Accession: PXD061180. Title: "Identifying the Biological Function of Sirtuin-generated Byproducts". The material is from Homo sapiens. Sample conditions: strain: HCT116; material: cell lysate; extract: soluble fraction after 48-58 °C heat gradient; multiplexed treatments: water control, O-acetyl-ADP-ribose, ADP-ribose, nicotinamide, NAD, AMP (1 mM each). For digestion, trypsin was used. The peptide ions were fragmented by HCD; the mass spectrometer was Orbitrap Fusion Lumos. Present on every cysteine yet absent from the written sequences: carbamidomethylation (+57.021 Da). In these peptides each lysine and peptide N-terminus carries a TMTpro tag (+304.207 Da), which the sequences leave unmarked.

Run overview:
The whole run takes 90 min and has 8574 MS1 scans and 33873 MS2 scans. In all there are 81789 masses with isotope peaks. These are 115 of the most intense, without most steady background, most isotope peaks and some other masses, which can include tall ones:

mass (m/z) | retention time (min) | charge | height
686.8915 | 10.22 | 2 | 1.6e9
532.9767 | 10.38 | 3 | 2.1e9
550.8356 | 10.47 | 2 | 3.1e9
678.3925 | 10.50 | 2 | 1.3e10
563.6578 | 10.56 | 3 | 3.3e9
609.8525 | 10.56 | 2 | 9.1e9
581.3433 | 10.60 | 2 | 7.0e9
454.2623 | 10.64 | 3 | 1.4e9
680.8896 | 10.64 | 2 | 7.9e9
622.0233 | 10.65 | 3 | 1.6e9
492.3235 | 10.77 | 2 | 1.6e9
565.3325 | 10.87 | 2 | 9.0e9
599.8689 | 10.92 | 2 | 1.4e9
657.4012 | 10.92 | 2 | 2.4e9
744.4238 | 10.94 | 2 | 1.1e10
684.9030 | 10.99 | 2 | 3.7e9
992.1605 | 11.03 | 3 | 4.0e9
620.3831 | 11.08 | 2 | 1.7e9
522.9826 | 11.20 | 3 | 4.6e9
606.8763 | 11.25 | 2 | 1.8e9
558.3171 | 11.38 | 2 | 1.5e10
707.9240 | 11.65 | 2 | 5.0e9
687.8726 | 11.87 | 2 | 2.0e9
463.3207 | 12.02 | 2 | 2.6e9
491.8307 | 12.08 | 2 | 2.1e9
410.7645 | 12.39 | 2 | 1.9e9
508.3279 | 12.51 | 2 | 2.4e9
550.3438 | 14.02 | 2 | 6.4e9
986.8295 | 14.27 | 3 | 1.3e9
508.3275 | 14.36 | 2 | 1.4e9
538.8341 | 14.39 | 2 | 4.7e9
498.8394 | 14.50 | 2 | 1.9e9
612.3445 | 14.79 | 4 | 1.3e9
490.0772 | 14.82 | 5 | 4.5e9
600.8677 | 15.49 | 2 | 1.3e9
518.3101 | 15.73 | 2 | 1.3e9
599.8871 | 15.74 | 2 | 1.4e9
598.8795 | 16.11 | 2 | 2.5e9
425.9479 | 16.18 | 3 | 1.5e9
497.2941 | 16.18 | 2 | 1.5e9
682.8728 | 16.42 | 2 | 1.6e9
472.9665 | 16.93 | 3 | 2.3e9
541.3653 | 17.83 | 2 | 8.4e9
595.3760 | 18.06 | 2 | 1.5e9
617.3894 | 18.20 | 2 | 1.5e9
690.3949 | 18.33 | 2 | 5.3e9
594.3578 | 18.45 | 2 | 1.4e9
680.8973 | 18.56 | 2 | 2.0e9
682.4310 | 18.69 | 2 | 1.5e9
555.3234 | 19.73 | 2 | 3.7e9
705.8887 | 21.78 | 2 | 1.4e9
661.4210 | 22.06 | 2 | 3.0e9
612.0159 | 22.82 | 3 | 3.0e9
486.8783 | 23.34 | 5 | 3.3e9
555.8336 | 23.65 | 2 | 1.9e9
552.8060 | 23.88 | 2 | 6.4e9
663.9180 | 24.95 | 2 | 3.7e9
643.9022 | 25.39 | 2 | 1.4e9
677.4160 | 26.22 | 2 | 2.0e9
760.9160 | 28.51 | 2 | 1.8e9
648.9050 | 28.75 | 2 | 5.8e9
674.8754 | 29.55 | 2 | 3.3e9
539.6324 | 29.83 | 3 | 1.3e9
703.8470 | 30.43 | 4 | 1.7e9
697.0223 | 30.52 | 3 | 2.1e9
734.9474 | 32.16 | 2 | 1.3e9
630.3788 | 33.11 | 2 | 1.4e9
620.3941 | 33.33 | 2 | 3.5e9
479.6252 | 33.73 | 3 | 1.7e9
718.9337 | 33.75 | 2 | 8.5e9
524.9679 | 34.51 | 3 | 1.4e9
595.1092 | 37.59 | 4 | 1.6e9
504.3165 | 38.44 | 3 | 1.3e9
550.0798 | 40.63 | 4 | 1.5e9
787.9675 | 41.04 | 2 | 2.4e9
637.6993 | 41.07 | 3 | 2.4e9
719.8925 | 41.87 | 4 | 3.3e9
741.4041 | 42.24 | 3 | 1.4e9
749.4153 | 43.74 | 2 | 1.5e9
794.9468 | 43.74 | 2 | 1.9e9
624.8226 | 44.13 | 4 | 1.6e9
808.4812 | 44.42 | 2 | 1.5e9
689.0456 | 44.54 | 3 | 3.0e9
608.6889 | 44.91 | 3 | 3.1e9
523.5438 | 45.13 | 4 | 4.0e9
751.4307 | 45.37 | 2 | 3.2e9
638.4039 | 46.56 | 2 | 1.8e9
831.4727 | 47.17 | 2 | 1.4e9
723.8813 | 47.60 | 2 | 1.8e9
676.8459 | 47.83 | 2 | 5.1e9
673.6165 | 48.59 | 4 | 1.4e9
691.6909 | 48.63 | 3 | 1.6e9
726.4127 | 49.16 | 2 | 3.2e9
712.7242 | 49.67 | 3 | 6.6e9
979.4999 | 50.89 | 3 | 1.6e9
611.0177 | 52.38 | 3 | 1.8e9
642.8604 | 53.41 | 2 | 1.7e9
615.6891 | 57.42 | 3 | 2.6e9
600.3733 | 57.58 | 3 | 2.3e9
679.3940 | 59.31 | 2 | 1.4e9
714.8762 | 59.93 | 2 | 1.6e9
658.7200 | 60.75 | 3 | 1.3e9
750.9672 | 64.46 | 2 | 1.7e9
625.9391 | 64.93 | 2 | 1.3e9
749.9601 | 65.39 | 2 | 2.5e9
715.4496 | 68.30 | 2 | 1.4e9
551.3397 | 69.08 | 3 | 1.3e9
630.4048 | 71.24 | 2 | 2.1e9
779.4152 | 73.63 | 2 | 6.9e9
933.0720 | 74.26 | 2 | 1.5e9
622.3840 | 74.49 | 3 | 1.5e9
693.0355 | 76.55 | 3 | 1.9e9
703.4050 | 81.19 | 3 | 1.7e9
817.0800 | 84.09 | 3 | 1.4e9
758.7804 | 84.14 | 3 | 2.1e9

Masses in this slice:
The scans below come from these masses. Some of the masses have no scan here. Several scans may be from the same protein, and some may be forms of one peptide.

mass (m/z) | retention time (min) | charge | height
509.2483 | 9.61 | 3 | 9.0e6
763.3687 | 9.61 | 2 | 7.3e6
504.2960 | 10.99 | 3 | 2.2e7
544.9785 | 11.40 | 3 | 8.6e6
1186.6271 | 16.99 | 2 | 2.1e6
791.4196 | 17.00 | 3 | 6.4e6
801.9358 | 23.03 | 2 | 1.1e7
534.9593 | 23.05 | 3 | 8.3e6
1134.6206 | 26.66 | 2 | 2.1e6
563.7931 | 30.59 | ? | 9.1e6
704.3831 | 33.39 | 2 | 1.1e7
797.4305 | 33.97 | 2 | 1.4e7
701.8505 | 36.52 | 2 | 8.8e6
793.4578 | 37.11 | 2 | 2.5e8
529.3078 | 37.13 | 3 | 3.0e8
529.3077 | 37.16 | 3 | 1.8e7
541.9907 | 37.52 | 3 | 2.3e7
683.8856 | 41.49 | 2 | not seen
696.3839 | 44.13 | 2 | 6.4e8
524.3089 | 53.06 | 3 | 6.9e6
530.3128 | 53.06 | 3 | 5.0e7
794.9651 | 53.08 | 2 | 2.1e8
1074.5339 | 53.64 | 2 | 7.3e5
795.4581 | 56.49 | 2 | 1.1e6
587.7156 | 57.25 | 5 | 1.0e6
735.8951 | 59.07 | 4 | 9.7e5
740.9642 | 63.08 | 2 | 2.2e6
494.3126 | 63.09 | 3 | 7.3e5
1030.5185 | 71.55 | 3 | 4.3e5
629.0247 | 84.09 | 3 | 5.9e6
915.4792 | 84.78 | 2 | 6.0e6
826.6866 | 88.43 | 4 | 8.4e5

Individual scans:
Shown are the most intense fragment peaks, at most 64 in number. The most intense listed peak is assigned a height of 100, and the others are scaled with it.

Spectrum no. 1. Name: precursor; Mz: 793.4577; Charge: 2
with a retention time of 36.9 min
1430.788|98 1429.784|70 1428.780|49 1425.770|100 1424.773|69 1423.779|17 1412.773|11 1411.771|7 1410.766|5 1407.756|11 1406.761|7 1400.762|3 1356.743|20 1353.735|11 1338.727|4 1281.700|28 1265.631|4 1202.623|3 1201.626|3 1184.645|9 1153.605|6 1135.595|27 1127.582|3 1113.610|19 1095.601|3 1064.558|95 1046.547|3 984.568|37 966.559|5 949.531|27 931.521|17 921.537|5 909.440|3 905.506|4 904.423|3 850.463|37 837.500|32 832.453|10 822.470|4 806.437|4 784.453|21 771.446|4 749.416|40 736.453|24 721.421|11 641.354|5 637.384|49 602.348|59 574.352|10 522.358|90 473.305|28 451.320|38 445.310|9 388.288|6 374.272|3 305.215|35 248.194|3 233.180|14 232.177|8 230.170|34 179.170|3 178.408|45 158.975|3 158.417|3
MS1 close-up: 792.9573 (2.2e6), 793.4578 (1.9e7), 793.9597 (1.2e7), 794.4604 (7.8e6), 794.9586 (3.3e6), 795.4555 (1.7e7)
Ion assignments: b7 (1064.56), y2 (522.36), b3 (602.35), y3 (637.38), b4 (749.42), y1 (451.32), b5 (850.46), y6 (984.57), cleaved tag (305.22), y5 (837.50), b2 (473.31), b8 (1135.60), b6 (949.53), y4 (736.45), p-H2O++ (784.45), y7 (1113.61), b6-H2O (931.52), a4 (721.42), b5-H2O (832.45), a3 (574.35), a2 (445.31), y8 (1184.65), a6 (921.54), y6-H2O (966.56), a5 (822.47), a1 (374.27), b7-H2O (1046.55), y7-H2O (1095.60)
Possible identities:
  PAEFTVDAK: 99%
Source protein: Filamin-A (FLNA, P21333)

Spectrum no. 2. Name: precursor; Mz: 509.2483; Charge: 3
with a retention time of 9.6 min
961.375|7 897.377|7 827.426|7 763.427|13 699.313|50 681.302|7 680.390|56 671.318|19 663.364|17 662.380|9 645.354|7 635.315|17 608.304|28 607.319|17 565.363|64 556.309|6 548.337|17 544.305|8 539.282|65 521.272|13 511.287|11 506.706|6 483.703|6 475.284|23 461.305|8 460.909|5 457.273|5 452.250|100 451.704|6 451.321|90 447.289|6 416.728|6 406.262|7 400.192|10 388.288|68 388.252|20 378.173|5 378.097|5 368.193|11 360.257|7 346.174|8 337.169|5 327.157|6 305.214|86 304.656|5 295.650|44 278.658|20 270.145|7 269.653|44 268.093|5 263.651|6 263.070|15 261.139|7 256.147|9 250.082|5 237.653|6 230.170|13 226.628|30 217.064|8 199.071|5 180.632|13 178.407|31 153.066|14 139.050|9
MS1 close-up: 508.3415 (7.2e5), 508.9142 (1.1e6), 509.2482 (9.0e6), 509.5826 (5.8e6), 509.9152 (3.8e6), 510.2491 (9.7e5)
Ion assignments: b1 (452.25), y1 (451.32), cleaved tag (305.21), b2 (539.28), y2 (565.36), y3 (680.39), b3 (699.31), b2-CH4SO (475.28), a3 (671.32), y2-NH3 (548.34), y3-NH3 (663.36), b3-CH4SO (635.32), int(M(ox)D) (263.07), b2-H2O (521.27), y4-CH4SO (763.43), a2 (511.29), y3-H2O (662.38), y4 (827.43), b5 (961.38), b3-H2O (681.30), b5-CH4SO (897.38)
Possible identities:
  M(ox)SCM(ox)DNK: 99%
Source protein: Filamin-A (FLNA, P21333)

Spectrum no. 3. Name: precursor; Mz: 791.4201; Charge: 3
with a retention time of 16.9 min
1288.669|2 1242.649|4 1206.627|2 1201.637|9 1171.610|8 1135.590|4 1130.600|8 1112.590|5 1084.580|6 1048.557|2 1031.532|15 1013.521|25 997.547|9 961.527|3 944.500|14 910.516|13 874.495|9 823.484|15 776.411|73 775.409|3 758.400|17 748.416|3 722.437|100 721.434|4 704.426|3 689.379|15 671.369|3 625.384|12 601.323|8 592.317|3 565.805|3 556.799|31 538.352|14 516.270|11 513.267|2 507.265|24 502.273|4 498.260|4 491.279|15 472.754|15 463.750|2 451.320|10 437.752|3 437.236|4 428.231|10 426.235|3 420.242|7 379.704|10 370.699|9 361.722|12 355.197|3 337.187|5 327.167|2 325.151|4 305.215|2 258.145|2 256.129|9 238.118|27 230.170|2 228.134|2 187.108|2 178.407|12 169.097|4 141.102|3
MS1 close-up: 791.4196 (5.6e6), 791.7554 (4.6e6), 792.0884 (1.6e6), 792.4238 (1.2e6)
Ion assignments: y4 (722.44), b5 (776.41), int(SPA-H2O) (238.12), b8-H2O (1013.52), b5-H2O (758.40), b4 (689.38), b2 (491.28), y5 (823.48), b8 (1031.53), b7 (944.50), y2 (538.35), y6 (910.52), y3 (625.38), y4++ (361.72), y1 (451.32), int(SPA) (256.13), b10 (1201.64), y7 (997.55), y9 (1171.61), b9 (1130.60), b1 (420.24), y8 (1084.58), b9-H2O (1112.59), y10 (1242.65), int(AP) (169.10), int(PASVA) (426.24), y11++ (671.37), a5 (748.42), y4-H2O (704.43), int(AP-CO) (141.10), int(PASV) (355.20), b11 (1288.67), cleaved tag (305.22), int(SV) (187.11), int(PASVAS) (513.27), int(ASV) (258.15)
Possible identities:
  DAPTSPASVASSSSTPSSK: 99%
Source protein: Transducin-like enhancer protein 3 (TLE3, Q04726)

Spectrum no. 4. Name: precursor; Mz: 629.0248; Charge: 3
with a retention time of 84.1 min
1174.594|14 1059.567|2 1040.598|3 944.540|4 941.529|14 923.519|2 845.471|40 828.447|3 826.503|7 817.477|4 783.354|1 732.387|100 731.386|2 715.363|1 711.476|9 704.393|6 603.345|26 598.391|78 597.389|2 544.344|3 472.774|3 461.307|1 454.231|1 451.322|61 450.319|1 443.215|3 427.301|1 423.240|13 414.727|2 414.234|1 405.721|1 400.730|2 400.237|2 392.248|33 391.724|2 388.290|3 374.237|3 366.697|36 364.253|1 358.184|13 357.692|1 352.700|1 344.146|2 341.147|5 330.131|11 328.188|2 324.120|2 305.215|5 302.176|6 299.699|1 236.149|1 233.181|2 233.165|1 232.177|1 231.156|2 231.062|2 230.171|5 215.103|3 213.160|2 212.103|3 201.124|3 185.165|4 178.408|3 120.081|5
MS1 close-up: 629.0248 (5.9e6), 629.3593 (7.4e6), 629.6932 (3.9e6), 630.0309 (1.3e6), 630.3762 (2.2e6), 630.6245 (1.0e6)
Ion assignments: b4 (732.39), y2 (598.39), y1 (451.32), b5 (845.47), b1 (392.25), b3 (603.35), y5 (941.53), b8 (1174.59), int(VDD) (330.13), y3 (711.48), y4 (826.50), a4 (704.39), cleaved tag (305.22), int(PNE) (341.15), imm F (120.08), a5 (817.48), b6 (944.54), int(LV-CO) (185.17), int(PN) (212.10), int(LVDD) (443.22), b5-NH3 (828.45), y6 (1040.60), int(VD) (215.10), int(LV) (213.16), int(LVD) (328.19), y5-H2O (923.52), b7 (1059.57), int(DD) (231.06), int(DDL) (344.15), b4-NH3 (715.36), y2++ (299.70), a1 (364.25), a2 (461.31), int(PNEL) (454.23)
Possible identities:
  SPNELVDDLFK: 99%
Source protein: NSFL1 cofactor p47 (NSFL1C, Q9UNZ2)

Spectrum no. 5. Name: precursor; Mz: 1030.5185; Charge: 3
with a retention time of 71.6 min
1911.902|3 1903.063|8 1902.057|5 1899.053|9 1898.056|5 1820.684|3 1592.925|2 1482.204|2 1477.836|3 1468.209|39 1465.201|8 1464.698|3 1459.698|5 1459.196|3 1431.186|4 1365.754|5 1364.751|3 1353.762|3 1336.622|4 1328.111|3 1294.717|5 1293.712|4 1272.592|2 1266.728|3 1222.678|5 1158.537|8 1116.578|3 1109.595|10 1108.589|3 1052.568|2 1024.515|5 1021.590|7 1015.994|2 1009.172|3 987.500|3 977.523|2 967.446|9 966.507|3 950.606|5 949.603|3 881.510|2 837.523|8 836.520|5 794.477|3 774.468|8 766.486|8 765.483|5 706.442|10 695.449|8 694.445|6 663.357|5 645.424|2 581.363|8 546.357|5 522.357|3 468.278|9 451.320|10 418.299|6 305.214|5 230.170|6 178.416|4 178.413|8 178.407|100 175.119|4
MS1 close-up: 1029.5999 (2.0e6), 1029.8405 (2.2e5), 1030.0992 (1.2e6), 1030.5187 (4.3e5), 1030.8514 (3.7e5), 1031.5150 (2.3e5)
Ion assignments: y22++ (1158.54), b4 (774.47), b1 (418.30), cleaved tag (305.21), b2 (546.36), y6 (663.36), p-H2O+++ (1024.52), y25++ (1336.62), y1 (175.12), y18 (1911.90), y11 (1116.58), y25-NH3++ (1328.11), b3 (645.42), y24++ (1272.59)
Possible identities:
  LQVEPAVDTSGVQCYGPGIEGQGVFR and a sodium ion in place of a proton (+21.982 Da), position not fixed by the fragments: 40%
Source protein: Filamin-A (FLNA, P21333), if the peptide is right

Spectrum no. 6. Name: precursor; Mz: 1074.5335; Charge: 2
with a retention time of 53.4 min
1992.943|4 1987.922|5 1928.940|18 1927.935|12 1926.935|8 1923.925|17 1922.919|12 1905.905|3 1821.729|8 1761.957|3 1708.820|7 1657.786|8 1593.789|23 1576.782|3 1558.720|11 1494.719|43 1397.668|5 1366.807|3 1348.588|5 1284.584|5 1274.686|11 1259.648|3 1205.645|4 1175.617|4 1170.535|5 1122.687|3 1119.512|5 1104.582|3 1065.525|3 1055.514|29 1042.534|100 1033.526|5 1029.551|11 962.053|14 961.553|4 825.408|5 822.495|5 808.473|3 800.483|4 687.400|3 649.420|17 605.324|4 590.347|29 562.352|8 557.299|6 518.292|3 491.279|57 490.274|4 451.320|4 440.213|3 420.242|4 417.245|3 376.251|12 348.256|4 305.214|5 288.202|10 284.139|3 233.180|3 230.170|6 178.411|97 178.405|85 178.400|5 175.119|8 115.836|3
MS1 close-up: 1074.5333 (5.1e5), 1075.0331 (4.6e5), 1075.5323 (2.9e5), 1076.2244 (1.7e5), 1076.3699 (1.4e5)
Ion assignments: p-CH4SO++ (1042.53), b2 (491.28), y13-CH4SO (1494.72), b3 (590.35), y9-CH4SO (1055.51), y14-CH4SO (1593.79), b1 (376.25), y13 (1558.72), b7 (1029.55), y2 (288.20), a3 (562.35), y14 (1657.79), y1 (175.12), y15-CH4SO (1708.82), y7 (825.41), cleaved tag (305.21), y9 (1119.51), y12-CH4SO (1397.67), y11 (1348.59), y11-CH4SO (1284.58), y10-CH4SO (1170.54), b5 (800.48), y5 (605.32), a1 (348.26), b4 (687.40), int(PLND) (440.21), p-H2O++ (1065.53), y3 (417.25), y4 (518.29)
Possible identities:
  ADVPLNDM(ox)FGYSTELR: 99%
Source protein: Elongation factor G, mitochondrial (GFM1, Q96RP9)

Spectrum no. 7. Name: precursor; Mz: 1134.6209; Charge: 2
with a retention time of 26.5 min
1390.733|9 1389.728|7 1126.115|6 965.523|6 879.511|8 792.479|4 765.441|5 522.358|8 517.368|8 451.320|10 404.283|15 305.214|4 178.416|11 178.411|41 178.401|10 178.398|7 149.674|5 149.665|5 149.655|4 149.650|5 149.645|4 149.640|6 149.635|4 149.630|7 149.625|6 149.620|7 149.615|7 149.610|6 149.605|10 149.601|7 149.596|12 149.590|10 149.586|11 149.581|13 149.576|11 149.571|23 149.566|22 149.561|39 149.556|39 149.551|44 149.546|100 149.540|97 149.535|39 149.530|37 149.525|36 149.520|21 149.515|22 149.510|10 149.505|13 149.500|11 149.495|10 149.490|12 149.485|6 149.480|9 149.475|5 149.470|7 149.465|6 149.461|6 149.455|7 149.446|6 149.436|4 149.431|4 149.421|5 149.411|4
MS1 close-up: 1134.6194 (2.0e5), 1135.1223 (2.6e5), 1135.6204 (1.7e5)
Ion assignments: b1 (404.28), y1 (451.32), y10 iso1 (1390.73), b2 (517.37), b6 (879.51), y2 (522.36), y10 (1389.73), y6 (965.52), p-NH3++ (1126.12), y4 (765.44), b5 (792.48), cleaved tag (305.21)
Possible identities:
  VLSTSSPAQQAENEAK: 90%
Source protein: NSFL1 cofactor p47 (NSFL1C, Q9UNZ2)

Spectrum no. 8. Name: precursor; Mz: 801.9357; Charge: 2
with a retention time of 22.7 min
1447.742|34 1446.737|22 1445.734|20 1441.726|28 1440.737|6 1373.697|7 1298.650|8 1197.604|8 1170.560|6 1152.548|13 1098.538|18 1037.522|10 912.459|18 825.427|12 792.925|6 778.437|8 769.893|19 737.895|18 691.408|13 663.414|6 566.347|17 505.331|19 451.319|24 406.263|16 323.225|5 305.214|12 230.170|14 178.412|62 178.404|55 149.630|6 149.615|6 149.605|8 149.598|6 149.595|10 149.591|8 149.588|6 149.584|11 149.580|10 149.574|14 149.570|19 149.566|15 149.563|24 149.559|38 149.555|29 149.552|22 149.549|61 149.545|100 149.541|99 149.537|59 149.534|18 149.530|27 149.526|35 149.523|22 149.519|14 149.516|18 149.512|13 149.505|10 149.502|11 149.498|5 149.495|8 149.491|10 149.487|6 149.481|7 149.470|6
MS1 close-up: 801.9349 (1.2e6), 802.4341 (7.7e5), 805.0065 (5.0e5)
Ion assignments: y1 (451.32), b2 (505.33), y6 (912.46), y7 (1098.54), y2 (566.35), b1 (406.26), b8 (1152.55), b3 (691.41), cleaved tag (305.21), y5 (825.43), b7 (1037.52), y8 (1197.60), b4 (778.44), p-H2O++ (792.93), a3 (663.41)
Possible identities:
  TVWSSGDDK: 90%
Source protein: Kunitz-type protease inhibitor 2 (SPINT2, O43291)

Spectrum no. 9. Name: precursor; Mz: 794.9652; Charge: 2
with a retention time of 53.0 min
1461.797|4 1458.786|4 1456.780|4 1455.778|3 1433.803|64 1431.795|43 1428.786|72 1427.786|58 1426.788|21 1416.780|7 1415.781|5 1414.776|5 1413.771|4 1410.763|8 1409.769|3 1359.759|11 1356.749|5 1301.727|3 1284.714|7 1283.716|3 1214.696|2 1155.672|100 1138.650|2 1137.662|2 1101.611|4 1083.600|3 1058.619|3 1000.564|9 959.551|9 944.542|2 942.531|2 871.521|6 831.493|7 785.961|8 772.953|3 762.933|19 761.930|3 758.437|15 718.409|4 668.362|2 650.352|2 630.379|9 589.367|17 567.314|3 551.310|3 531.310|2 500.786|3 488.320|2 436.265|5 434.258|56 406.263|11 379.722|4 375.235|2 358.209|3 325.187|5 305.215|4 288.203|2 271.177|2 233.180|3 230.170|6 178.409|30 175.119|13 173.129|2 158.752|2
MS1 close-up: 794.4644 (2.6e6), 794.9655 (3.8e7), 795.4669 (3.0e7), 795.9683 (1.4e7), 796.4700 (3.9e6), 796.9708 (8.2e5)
Ion assignments: y10 (1155.67), b1 (434.26), y5 (589.37), b4 (758.44), y1 (175.12), a1 (406.26), y8 (959.55), b3 (630.38), b6 (1000.56), p-H2O++ (785.96), y7 (831.49), b5 (871.52), int(PVQ) (325.19), cleaved tag (305.22), b7 (1101.61), y6 (718.41), y3-NH3 (358.21), int(PVQLE) (567.31), b9-H2O (1283.72), y9 (1058.62), b9 (1301.73), b7-H2O (1083.60), b8 (1214.70), y10-H2O (1137.66), y3 (375.24), y8-NH3 (942.53), y4 (488.32), y2-NH3 (271.18), int(PVQLET) (668.36), b2 (531.31), y2 (288.20), y10-NH3 (1138.65)
Possible identities:
  EPVQLETLSIR: 99%
Source protein: Small nuclear ribonucleoprotein Sm D1 (SNRPD1, P62314)

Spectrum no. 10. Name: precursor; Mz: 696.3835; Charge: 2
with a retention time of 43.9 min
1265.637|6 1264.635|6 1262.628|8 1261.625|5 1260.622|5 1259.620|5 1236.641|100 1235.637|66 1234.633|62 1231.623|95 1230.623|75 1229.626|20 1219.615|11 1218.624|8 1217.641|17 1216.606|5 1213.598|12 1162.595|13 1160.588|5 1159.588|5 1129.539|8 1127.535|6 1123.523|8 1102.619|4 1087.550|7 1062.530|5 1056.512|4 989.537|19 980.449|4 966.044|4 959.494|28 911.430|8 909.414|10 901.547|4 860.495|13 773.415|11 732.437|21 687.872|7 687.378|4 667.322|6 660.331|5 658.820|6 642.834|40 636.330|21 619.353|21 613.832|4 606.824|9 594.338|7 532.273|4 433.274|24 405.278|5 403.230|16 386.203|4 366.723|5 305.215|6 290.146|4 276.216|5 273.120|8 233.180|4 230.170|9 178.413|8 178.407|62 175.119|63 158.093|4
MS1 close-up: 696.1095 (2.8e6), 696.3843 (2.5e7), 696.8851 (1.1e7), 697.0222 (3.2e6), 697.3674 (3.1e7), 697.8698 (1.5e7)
Ion assignments: y1 (175.12), y7 (959.49), b1 (433.27), b3 (732.44), b2 (619.35), b5 (989.54), b7 (1217.64), y3 (403.23), b4 (860.50), y6 (773.42), y2-NH3 (273.12), p-NH3++ (687.87), cleaved tag (305.22), y5 (660.33), a1 (405.28), p-H2O++ (687.38), y2 (290.15), y1-NH3 (158.09), y3-NH3 (386.20), b6 (1102.62), y4 (532.27)
Possible identities:
  QWLQEIDR: 99%
Source protein: Ras-related protein Rab-1A (RAB1A, P62820) (or a close relative)

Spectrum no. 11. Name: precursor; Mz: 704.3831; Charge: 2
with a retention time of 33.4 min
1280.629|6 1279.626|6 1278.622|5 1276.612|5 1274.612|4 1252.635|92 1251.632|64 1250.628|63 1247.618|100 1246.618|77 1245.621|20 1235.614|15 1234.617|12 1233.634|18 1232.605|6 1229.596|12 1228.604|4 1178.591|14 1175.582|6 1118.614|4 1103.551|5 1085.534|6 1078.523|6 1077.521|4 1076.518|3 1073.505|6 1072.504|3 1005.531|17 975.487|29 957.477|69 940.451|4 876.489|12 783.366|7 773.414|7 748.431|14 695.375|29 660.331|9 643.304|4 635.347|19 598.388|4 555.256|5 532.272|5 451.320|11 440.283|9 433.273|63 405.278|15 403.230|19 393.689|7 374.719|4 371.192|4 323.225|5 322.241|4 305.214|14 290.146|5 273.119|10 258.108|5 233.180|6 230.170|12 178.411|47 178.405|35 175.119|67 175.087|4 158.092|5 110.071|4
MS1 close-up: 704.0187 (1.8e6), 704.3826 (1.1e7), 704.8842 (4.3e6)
Against scan 10, this peptide measures about 16.00 Da heavier. Recurring here: scan 10's b1, y1, y2, y3, y4, y5 and y6. Shifted by that mass: scan 10's b2 to 635.35, b3 to 748.43, b4 to 876.49, b5 to 1005.53, b6 to 1118.61.
Ion assignments: y7-H2O (957.48), y1 (175.12), b1 (433.27), p-H2O++ (695.38), y7 (975.49), b2 (635.35), y3 (403.23), b7 (1233.63), b5 (1005.53), a1 (405.28), b3 (748.43), cleaved tag (305.21), b4 (876.49), y2-NH3 (273.12), y5 (660.33), y6 (773.41), y4 (532.27), y1-NH3 (158.09), y2 (290.15), y5-NH3 (643.30), int(LQE) (371.19), b6 (1118.61)
Possible identities:
  QW(ox)LQEIDR: 90%
Source protein: Ras-related protein Rab-1A (RAB1A, P62820) (or a close relative)

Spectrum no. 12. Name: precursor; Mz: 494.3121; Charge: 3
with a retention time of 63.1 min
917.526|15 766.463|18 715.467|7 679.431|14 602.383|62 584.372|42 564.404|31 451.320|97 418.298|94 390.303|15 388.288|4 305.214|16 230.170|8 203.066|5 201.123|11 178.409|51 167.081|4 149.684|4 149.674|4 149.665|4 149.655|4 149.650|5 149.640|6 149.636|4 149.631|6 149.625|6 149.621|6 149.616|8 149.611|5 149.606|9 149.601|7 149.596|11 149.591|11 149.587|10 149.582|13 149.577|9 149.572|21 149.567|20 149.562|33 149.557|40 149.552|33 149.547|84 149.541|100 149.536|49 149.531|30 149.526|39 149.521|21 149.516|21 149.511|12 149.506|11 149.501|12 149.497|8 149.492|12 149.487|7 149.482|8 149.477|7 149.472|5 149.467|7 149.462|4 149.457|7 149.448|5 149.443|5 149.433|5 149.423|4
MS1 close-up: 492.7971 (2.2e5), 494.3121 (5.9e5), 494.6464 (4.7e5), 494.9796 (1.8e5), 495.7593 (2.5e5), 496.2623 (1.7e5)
Ion assignments: y1 (451.32), b1 (418.30), b3 (602.38), b3-H2O (584.37), y2 (564.40), y4 (766.46), cleaved tag (305.21), a1 (390.30), b6 (917.53), y3 (679.43), b4 (715.47)
Possible identities:
  IPSISDLK: 99%
Source protein: Elongation factor G, mitochondrial (GFM1, Q96RP9)

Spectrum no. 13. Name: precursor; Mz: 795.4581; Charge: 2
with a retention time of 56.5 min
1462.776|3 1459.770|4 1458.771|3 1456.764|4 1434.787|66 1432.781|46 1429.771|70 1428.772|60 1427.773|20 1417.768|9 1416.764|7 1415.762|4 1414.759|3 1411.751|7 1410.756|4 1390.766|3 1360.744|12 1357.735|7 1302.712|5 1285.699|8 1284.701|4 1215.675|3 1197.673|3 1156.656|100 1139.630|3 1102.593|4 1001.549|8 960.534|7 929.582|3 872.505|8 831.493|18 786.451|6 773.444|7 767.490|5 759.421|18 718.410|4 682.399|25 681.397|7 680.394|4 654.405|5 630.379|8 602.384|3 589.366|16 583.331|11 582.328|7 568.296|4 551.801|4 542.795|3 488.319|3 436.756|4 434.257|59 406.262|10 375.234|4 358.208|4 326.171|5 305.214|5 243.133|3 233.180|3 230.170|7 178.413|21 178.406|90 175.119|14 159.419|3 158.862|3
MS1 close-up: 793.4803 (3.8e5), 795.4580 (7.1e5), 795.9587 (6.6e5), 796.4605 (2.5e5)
Against scan 9, this peptide measures about 0.99 Da heavier. The peaks in common include scan 9's b1, b3, y1, y3, y4, y5, y6 and y7. Shifted by that mass: that scan's b4 to 759.42, b5 to 872.51, b6 to 1001.55, b7 to 1102.59, b8 to 1215.68.
Ion assignments: y10 (1156.66), b1 (434.26), b4 (759.42), y7 (831.49), y5 (589.37), y1 (175.12), a1 (406.26), b5 (872.51), b6 (1001.55), b3 (630.38), y8 (960.53), p-H2O++ (786.45), int(PVQ(deam)) (326.17), b9 (1302.71), cleaved tag (305.21), y3-NH3 (358.21), int(PVQ(deam)LE) (568.30), y6 (718.41), b7 (1102.59), y3 (375.23), b9-H2O (1284.70), y4 (488.32), y10-NH3 (1139.63), b8 (1215.68), a3 (602.38), b8-H2O (1197.67)
Possible identities:
  EPVQ(deam)LETLSIR: 99%
Source protein: Small nuclear ribonucleoprotein Sm D1 (SNRPD1, P62314)

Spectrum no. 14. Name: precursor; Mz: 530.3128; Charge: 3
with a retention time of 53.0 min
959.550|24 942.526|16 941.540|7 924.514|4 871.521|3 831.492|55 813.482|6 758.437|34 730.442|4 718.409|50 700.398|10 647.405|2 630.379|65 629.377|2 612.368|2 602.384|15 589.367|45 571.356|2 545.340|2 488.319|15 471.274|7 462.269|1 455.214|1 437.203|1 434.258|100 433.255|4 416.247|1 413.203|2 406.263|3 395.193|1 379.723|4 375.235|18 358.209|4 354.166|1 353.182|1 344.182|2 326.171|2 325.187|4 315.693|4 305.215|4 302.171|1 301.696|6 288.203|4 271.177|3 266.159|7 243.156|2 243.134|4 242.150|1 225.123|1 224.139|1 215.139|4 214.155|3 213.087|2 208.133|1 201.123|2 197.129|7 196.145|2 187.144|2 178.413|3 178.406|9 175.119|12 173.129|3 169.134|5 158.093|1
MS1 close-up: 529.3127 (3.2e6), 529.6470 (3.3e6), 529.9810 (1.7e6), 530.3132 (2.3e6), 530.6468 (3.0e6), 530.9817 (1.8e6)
Same neutral mass as scan 9, in a different charge state and at about the same time. Recurring here: that scan's y1, y2, y3, y4, y5, y6, y7 and y8.
Ion assignments: b1 (434.26), b3 (630.38), y7 (831.49), y6 (718.41), y5 (589.37), b4 (758.44), y8 (959.55), y3 (375.24), y8-NH3 (942.53), a3 (602.38), y4 (488.32), y1 (175.12), y6-H2O (700.40), y8-H2O++ (471.27), y8-H2O (941.54), int(PV) (197.13), y7-H2O (813.48), int(PV-CO) (169.13), y2 (288.20), int(TL) (215.14), int(LE) (243.13), cleaved tag (305.22), int(PVQ) (325.19), a4 (730.44), y3-NH3 (358.21), int(QL-CO) (214.16), a1 (406.26), int(LS-CO) (173.13), y2-NH3 (271.18), b5 (871.52), int(LET-H2O) (326.17), y5-H2O (571.36), int(LET) (344.18), int(TL-CO) (187.14), b3-H2O (612.37), int(LS) (201.12), y1-NH3 (158.09), int(QL) (242.15), int(LE-H2O) (225.12), int(TLS) (302.17), y7++ (416.25)
Possible identities:
  EPVQLETLSIR: 99%
Source protein: Small nuclear ribonucleoprotein Sm D1 (SNRPD1, P62314)

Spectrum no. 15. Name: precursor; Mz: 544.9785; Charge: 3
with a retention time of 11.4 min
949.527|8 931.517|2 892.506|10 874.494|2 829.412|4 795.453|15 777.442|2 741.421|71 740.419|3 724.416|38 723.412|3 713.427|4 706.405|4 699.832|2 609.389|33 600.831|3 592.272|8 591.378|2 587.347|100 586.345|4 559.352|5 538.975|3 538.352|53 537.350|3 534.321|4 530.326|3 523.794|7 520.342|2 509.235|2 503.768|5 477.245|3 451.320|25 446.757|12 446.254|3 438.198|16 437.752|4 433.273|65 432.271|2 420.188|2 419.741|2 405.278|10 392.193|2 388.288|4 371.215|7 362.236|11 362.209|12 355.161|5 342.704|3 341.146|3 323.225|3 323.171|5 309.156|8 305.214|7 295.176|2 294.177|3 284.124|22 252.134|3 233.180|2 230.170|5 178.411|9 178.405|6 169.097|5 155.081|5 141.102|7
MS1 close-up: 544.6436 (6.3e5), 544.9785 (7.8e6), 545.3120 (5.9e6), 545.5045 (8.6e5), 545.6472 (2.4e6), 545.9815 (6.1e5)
Ion assignments: b4 (587.35), b6 (741.42), b2 (433.27), y2 (538.35), y4 (724.42), y3 (609.39), y1 (451.32), int(PAD) (284.12), int(PGPAD) (438.20), y5 (795.45), y6++ (446.76), b1 (362.24), y6 (892.51), a2 (405.28), int(PGPG) (309.16), y7 (949.53), y8++ (523.79), int(AP-CO) (141.10), cleaved tag (305.21), int(AP) (169.10), int(PG) (155.08), a4 (559.35), int(PADA) (355.16), int(APGP) (323.17), a6 (713.43), y6-H2O++ (437.75), y4-H2O (706.41), p-H2O+++ (538.98), b3 (530.33), y10++ (600.83), int(GPAD) (341.15), int(PGP) (252.13), int(PGPGPA) (477.25), b6-H2O (723.41), y5-H2O (777.44), y2-H2O (520.34), int(PGPADA) (509.24), y6-H2O (874.49), y3-H2O (591.38), y7-H2O (931.52)
Possible identities:
  GAPGPGPADASK: 99%
Source protein: Filamin-A (FLNA, P21333)

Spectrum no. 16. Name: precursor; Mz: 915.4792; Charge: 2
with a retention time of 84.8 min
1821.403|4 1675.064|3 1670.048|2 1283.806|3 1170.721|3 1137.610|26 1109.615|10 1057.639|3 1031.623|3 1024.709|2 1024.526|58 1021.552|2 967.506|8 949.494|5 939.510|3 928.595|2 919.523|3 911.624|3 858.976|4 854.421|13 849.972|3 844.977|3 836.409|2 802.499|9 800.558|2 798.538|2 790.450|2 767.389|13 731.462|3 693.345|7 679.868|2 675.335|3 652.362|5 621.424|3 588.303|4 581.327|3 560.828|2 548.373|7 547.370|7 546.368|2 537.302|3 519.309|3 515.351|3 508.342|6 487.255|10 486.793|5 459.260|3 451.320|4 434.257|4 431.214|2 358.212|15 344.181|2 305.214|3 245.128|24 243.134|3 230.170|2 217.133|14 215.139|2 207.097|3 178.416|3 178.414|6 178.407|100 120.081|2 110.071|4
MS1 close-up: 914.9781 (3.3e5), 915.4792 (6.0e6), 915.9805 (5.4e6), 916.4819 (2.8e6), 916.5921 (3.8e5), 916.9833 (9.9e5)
Ion assignments: b7 (1024.53), b8 (1137.61), int(IPF) (358.21), b5 (854.42), b4 (767.39), int(PFLE) (487.26), a8 (1109.62), b6 (967.51), y6 (693.35), b3 (652.36), b6-H2O (949.49), b1 (434.26), int(PFLET) (588.30), y2 (207.10), y6-H2O (675.34), b2 (581.33), cleaved tag (305.21), a6 (939.51), y4-H2O (431.21), int(LET) (344.18), b5-H2O (836.41), imm F (120.08)
Possible identities:
  EFADSLGIPFLETS: 99%
Source protein: Ras-related protein Rab-1A (RAB1A, P62820) (or a close relative)

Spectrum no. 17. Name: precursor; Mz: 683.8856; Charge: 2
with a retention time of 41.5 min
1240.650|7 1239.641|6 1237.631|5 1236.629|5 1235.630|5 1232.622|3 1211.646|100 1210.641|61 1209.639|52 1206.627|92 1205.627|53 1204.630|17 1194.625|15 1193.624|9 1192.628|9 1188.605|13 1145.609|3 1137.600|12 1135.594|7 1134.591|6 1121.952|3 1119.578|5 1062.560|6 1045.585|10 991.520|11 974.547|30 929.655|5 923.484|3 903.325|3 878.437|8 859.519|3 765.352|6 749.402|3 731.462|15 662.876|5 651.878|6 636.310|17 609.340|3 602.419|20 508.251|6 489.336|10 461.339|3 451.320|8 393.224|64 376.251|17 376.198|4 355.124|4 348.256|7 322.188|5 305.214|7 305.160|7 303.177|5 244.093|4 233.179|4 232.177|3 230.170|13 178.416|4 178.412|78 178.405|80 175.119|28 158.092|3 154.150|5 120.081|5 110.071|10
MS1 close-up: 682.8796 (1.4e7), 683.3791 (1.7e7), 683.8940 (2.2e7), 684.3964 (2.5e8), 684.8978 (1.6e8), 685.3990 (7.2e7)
Ion assignments: y3 (393.22), b6 (974.55), y1 (175.12), b3 (602.42), b1 (376.25), y5 (636.31), b4 (731.46), y8 (991.52), b2 (489.34), b7 (1045.59), y7 (878.44), cleaved tag (305.21), a1 (348.26), y2-NH3 (305.16), y6 (765.35), y4 (508.25), imm F (120.08), y2 (322.19), y3-NH3 (376.20), y1-NH3 (158.09), b5 (859.52), a2 (461.34)
Possible identities:
  ALLEQDAFR: 99%
Source protein: Ankyrin repeat and BTB/POZ domain-containing protein 2 (ABTB2, Q8N961)

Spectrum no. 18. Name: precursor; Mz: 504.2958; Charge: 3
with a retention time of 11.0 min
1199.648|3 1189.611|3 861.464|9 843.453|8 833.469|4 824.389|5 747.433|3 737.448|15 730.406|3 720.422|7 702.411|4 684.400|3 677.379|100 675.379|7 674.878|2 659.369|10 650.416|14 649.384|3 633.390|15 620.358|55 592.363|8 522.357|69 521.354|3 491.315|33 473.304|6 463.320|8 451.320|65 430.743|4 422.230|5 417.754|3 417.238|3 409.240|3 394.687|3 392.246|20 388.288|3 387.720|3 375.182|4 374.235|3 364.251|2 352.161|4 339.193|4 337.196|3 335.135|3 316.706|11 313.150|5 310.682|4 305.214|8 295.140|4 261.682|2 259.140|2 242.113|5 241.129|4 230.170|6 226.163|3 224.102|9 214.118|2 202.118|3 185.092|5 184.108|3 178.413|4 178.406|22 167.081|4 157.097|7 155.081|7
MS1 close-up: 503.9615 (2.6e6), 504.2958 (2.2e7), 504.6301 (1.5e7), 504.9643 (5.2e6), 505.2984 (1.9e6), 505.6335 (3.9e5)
Ion assignments: b4 (677.38), y2 (522.36), y1 (451.32), b3 (620.36), b2 (491.32), b1 (392.25), y3-NH3 (633.39), y4 (737.45), y3 (650.42), b4-H2O (659.37), int(GPS-H2O) (224.10), b6 (861.46), b6-H2O (843.45), a3 (592.36), cleaved tag (305.21), a2 (463.32), int(GP) (155.08), y4-NH3 (720.42), int(PS-CO) (157.10), b2-H2O (473.30), int(PSQ) (313.15), int(PS) (185.09), int(GPS) (242.11), int(PS-H2O) (167.08), int(PSQ-H2O) (295.14), a6 (833.47), y5++ (417.75), y1++ (226.16), y5-NH3++ (409.24), a4 (649.38), y2++ (261.68), a1 (364.25)
Possible identities:
  SVEGPSQAK: 99%
Source protein: Filamin-A (FLNA, P21333)

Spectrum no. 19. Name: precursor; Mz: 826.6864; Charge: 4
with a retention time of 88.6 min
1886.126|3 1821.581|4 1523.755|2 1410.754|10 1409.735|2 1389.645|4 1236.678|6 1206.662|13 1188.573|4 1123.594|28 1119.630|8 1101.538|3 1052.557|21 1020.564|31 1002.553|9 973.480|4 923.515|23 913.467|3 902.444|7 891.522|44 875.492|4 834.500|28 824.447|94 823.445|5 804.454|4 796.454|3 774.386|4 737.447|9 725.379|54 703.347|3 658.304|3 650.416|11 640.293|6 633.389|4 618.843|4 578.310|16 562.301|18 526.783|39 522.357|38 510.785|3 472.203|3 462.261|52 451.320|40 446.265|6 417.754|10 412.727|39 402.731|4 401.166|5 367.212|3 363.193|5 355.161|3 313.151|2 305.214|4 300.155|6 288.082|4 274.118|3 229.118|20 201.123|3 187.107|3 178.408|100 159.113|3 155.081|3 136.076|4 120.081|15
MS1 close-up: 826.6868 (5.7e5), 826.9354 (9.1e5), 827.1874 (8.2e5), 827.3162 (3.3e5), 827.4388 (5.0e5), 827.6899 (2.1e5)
Relative to scan 18, this peptide measures about 1792.85 Da heavier. The peaks in common include that scan's y1, y2, y3, y4 and y5++.
Ion assignments: b5 (824.45), b4 (725.38), y6 (891.52), y1 (451.32), y2 (522.36), y7 (1020.56), y5 (834.50), b8 (1123.59), b6 (923.52), b7 (1052.56), int(VE) (229.12), b3 (578.31), imm F (120.08), y9 (1206.66), y3 (650.42), y5++ (417.75), y11 (1410.75), y7-H2O (1002.55), y4 (737.45), y8 (1119.63), b9 (1236.68), y6++ (446.27), int(VEA) (300.16), int(IGDD) (401.17), y3-NH3 (633.39), int(GDD) (288.08), cleaved tag (305.21), int(VE-CO) (201.12), int(SV) (187.11), y7++ (510.79), a5 (796.45), int(GP) (155.08), int(SV-CO) (159.11), int(PSQ) (313.15), b12 (1523.76)
Possible identities:
  SADFVVEAIGDDVGTLGFSVEGPSQAK: 99%
Source protein: Filamin-A (FLNA, P21333)

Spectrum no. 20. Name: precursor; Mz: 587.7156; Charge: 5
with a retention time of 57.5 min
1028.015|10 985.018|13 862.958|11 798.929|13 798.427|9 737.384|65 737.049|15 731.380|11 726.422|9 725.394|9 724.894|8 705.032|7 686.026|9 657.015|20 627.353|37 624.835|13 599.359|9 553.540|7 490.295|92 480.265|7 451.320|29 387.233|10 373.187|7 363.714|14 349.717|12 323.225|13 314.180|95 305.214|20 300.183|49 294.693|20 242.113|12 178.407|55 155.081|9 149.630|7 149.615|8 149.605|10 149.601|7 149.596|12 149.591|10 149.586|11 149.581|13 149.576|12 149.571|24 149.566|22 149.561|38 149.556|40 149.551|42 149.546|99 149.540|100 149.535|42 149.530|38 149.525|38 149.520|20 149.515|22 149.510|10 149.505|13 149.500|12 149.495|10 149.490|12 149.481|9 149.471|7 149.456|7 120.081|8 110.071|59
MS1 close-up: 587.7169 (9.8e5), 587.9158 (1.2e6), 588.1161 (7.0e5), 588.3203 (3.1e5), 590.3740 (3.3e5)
Ion assignments: b3++ (314.18), b2 (490.30), imm H (110.07), b3 (627.35), y1 (451.32), y2++ (294.69), cleaved tag (305.21), y19+++ (737.05), b4++ (363.71), y10++ (624.84), y13++ iso1 (798.93), int(PGS) (242.11), y5++ (387.23), y12++ iso1 (725.39), y13++ (798.43), a3 (599.36), b4 (726.42), y12++ (724.89), imm F (120.08), int(PFQ) (373.19)
Possible identities:
  GQHVPGSPFQFTVGPLGEGGAHK plus a sodium ion in place of a proton (+21.982 Da), site not determined: 40%
Source protein: Filamin-A (FLNA, P21333) (or a close relative), if the peptide is right

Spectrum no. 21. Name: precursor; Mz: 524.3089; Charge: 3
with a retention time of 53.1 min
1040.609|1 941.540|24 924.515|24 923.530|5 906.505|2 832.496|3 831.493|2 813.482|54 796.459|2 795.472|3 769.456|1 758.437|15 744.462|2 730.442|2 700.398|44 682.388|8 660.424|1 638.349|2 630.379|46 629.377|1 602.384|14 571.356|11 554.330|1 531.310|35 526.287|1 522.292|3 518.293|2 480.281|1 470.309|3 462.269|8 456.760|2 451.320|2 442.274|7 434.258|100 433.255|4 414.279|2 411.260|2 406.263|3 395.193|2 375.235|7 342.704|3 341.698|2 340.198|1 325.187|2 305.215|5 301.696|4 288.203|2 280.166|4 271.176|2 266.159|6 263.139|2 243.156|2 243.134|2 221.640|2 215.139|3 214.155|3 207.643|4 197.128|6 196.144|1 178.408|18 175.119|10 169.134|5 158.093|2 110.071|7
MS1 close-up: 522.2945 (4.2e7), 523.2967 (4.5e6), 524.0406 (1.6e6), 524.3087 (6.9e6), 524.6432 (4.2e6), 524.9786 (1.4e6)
Ion assignments: b1 (434.26), y7 (813.48), b3 (630.38), y6 (700.40), b2 (531.31), y8 (941.54), y8-NH3 (924.52), b4 (758.44), a3 (602.38), y5 (571.36), y1 (175.12), y8-H2O++ (462.27), y6-H2O (682.39), int(PV) (197.13), cleaved tag (305.22), int(PV-CO) (169.13), y8-H2O (923.53), y7-H2O (795.47), a1 (406.26), y4 (470.31), int(TL) (215.14), a4 (730.44), int(PVQ) (325.19), y2-NH3 (271.18), y2 (288.20), y7-NH3 (796.46), y1-NH3 (158.09), int(LE) (243.13), y6-H2O++ (341.70), y9 (1040.61), y5-NH3 (554.33), y3-NH3 (340.20)
Possible identities:
  EPVQLETLS(-h2o)IR: 45%
  EPVQLET(-h2o)LSIR: 40%
The site of the modification is ambiguous.
Source protein: Small nuclear ribonucleoprotein Sm D1 (SNRPD1, P62314)

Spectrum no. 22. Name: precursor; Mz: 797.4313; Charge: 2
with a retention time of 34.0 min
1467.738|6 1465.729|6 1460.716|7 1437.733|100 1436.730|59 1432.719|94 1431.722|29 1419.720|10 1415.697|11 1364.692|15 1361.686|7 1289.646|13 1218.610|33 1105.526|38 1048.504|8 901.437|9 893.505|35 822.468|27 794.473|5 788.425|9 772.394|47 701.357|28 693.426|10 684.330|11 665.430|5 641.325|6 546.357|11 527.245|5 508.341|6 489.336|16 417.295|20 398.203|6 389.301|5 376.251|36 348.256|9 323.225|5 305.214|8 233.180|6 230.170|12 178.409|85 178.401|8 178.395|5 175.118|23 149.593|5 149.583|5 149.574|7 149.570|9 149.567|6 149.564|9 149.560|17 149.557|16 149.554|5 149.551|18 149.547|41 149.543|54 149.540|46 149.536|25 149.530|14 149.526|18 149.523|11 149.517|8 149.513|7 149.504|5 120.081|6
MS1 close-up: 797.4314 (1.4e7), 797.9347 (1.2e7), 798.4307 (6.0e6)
Ion assignments: y8 (772.39), y11 (1105.53), b1 (376.25), b6 (893.51), y12 (1218.61), y7 (701.36), b5 (822.47), y1 (175.12), b2 (489.34), b3 (546.36), y7-NH3 (684.33), b4 (693.43), a1 (348.26), p-H2O++ (788.43), y9 (901.44), cleaved tag (305.21), y10 (1048.50), imm F (120.08), int(PGSGV) (398.20), a4 (665.43), int(PGSGVE) (527.25), a5 (794.47)
Possible identities:
  ALGFEAPGSGVER: 99%
Source protein: m7GpppX diphosphatase (DCPS, Q96C86)

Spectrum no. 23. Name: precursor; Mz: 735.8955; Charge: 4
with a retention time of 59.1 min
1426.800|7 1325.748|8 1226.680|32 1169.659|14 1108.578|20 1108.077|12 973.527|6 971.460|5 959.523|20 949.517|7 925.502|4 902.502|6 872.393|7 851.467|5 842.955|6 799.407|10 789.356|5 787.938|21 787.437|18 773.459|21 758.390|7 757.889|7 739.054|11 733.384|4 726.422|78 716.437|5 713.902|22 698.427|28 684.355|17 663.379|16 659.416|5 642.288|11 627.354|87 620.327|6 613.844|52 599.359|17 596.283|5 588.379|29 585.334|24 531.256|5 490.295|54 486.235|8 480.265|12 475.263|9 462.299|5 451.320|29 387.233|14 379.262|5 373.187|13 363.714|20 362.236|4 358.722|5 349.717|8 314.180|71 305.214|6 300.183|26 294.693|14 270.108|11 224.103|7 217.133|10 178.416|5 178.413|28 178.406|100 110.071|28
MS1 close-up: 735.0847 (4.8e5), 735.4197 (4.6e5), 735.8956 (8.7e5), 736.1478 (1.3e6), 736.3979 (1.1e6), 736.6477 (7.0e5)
Ion assignments: b3 (627.35), b4 (726.42), b3++ (314.18), b2 (490.30), y10++ (613.84), y10 (1226.68), y2 (588.38), y1 (451.32), y4-H2O (698.43), imm H (110.07), y9++ (585.33), y12++ (713.90), y13++ iso1 (787.94), y5 (773.46), b4++ (363.71), y19++ iso1 (1108.58), y7 (959.52), y13++ (787.44), b10++ (684.36), a3 (599.36), y11++ (663.38), y2++ (294.69), y9 (1169.66), y5++ (387.23), int(PFQ) (373.19), y7++ (480.27), y19++ (1108.08), int(PGS(fo)PFQ) (642.29), y19+++ (739.05), int(PGS(fo)) (270.11), b12-H2O++ (799.41), y11 (1325.75), b11++ iso1 (758.39), y12 (1426.80), b11++ (757.89), y14-NH3++ (842.96), y6 (902.50), b9++ (620.33), y16++ (973.53), cleaved tag (305.21), y14++ (851.47), y3 (659.42), y4 (716.44), y4++ (358.72), a2 (462.30), b1 (362.24)
Possible identities:
  GQHVPGS(fo)PFQFTVGPLGEGGAHK: 80%
Source protein: Filamin-A (FLNA, P21333) (or a close relative), if the peptide is right

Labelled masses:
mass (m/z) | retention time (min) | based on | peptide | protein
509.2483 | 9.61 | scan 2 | M(ox)SCM(ox)DNK | FLNA
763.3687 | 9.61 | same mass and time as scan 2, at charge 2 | M(ox)SCM(ox)DNK | FLNA
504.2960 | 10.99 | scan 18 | SVEGPSQAK | FLNA
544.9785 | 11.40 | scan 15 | GAPGPGPADASK | FLNA
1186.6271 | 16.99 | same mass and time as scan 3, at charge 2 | DAPTSPASVASSSSTPSSK | TLE3
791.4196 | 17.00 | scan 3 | DAPTSPASVASSSSTPSSK | TLE3
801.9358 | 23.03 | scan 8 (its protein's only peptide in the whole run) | TVWSSGDDK | SPINT2 (rests on one peptide)
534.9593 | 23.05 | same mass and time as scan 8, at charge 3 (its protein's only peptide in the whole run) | TVWSSGDDK | SPINT2 (rests on one peptide)
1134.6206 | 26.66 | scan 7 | VLSTSSPAQQAENEAK | NSFL1C
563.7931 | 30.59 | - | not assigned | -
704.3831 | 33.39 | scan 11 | QW(ox)LQEIDR | RAB1A (or a close relative)
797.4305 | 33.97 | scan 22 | ALGFEAPGSGVER | DCPS
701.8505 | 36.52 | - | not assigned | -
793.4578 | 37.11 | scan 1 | PAEFTVDAK | FLNA
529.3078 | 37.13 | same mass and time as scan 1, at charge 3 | PAEFTVDAK | FLNA
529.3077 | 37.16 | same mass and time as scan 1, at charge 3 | PAEFTVDAK | FLNA
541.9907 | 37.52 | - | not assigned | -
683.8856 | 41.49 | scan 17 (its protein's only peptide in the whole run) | ALLEQDAFR | ABTB2 (rests on one peptide)
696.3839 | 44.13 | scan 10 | QWLQEIDR | RAB1A (or a close relative)
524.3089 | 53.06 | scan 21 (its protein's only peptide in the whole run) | EPVQLETLS(-h2o)IR (site uncertain) | SNRPD1 (rests on one peptide)
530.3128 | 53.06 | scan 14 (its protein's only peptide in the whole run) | EPVQLETLSIR | SNRPD1 (rests on one peptide)
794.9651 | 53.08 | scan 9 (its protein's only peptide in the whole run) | EPVQLETLSIR | SNRPD1 (rests on one peptide)
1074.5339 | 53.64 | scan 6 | ADVPLNDM(ox)FGYSTELR | GFM1
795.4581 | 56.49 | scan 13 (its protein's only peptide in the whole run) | EPVQ(deam)LETLSIR | SNRPD1 (rests on one peptide)
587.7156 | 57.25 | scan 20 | GQHVPGSPFQFTVGPLGEGGAHK, carrying a sodium ion in place of a proton (+21.982 Da) at an undetermined site (only a guess) | FLNA (or a close relative), if the peptide is right
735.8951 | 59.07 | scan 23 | GQHVPGS(fo)PFQFTVGPLGEGGAHK (uncertain) | FLNA (or a close relative), if the peptide is right
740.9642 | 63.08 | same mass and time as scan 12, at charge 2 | IPSISDLK | GFM1
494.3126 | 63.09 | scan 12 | IPSISDLK | GFM1
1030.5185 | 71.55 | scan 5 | LQVEPAVDTSGVQCYGPGIEGQGVFR with a sodium ion in place of a proton (+21.982 Da); the site is not settled (only a guess) | FLNA, if the peptide is right
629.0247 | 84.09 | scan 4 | SPNELVDDLFK | NSFL1C
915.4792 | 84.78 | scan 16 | EFADSLGIPFLETS | RAB1A (or a close relative)
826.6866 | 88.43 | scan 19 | SADFVVEAIGDDVGTLGFSVEGPSQAK | FLNA

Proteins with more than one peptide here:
- Scans 1, 2, 15, 18 and 19: 5 peptides of Filamin-A (FLNA, P21333). These scans cover residues 594-620, 692-700, 1400-1406 and 2548-2559 of its 2647 residues. Scans 5, 20 and 23 may belong here too.
- Scans 4 and 7: 2 peptides of NSFL1 cofactor p47 (NSFL1C, Q9UNZ2). These scans cover residues 114-124 and 267-282 of its 370 residues.
- Scans 6 and 12: 2 peptides of Elongation factor G, mitochondrial (GFM1, Q96RP9). These scans cover residues 273-280 and 689-704 of its 751 residues.
- Scans 10, 11 and 16: 2 peptides of Ras-related protein Rab-1A (RAB1A, P62820). These scans cover residues 104-111 and 141-154 of its 205 residues. Each could also come from a close relative.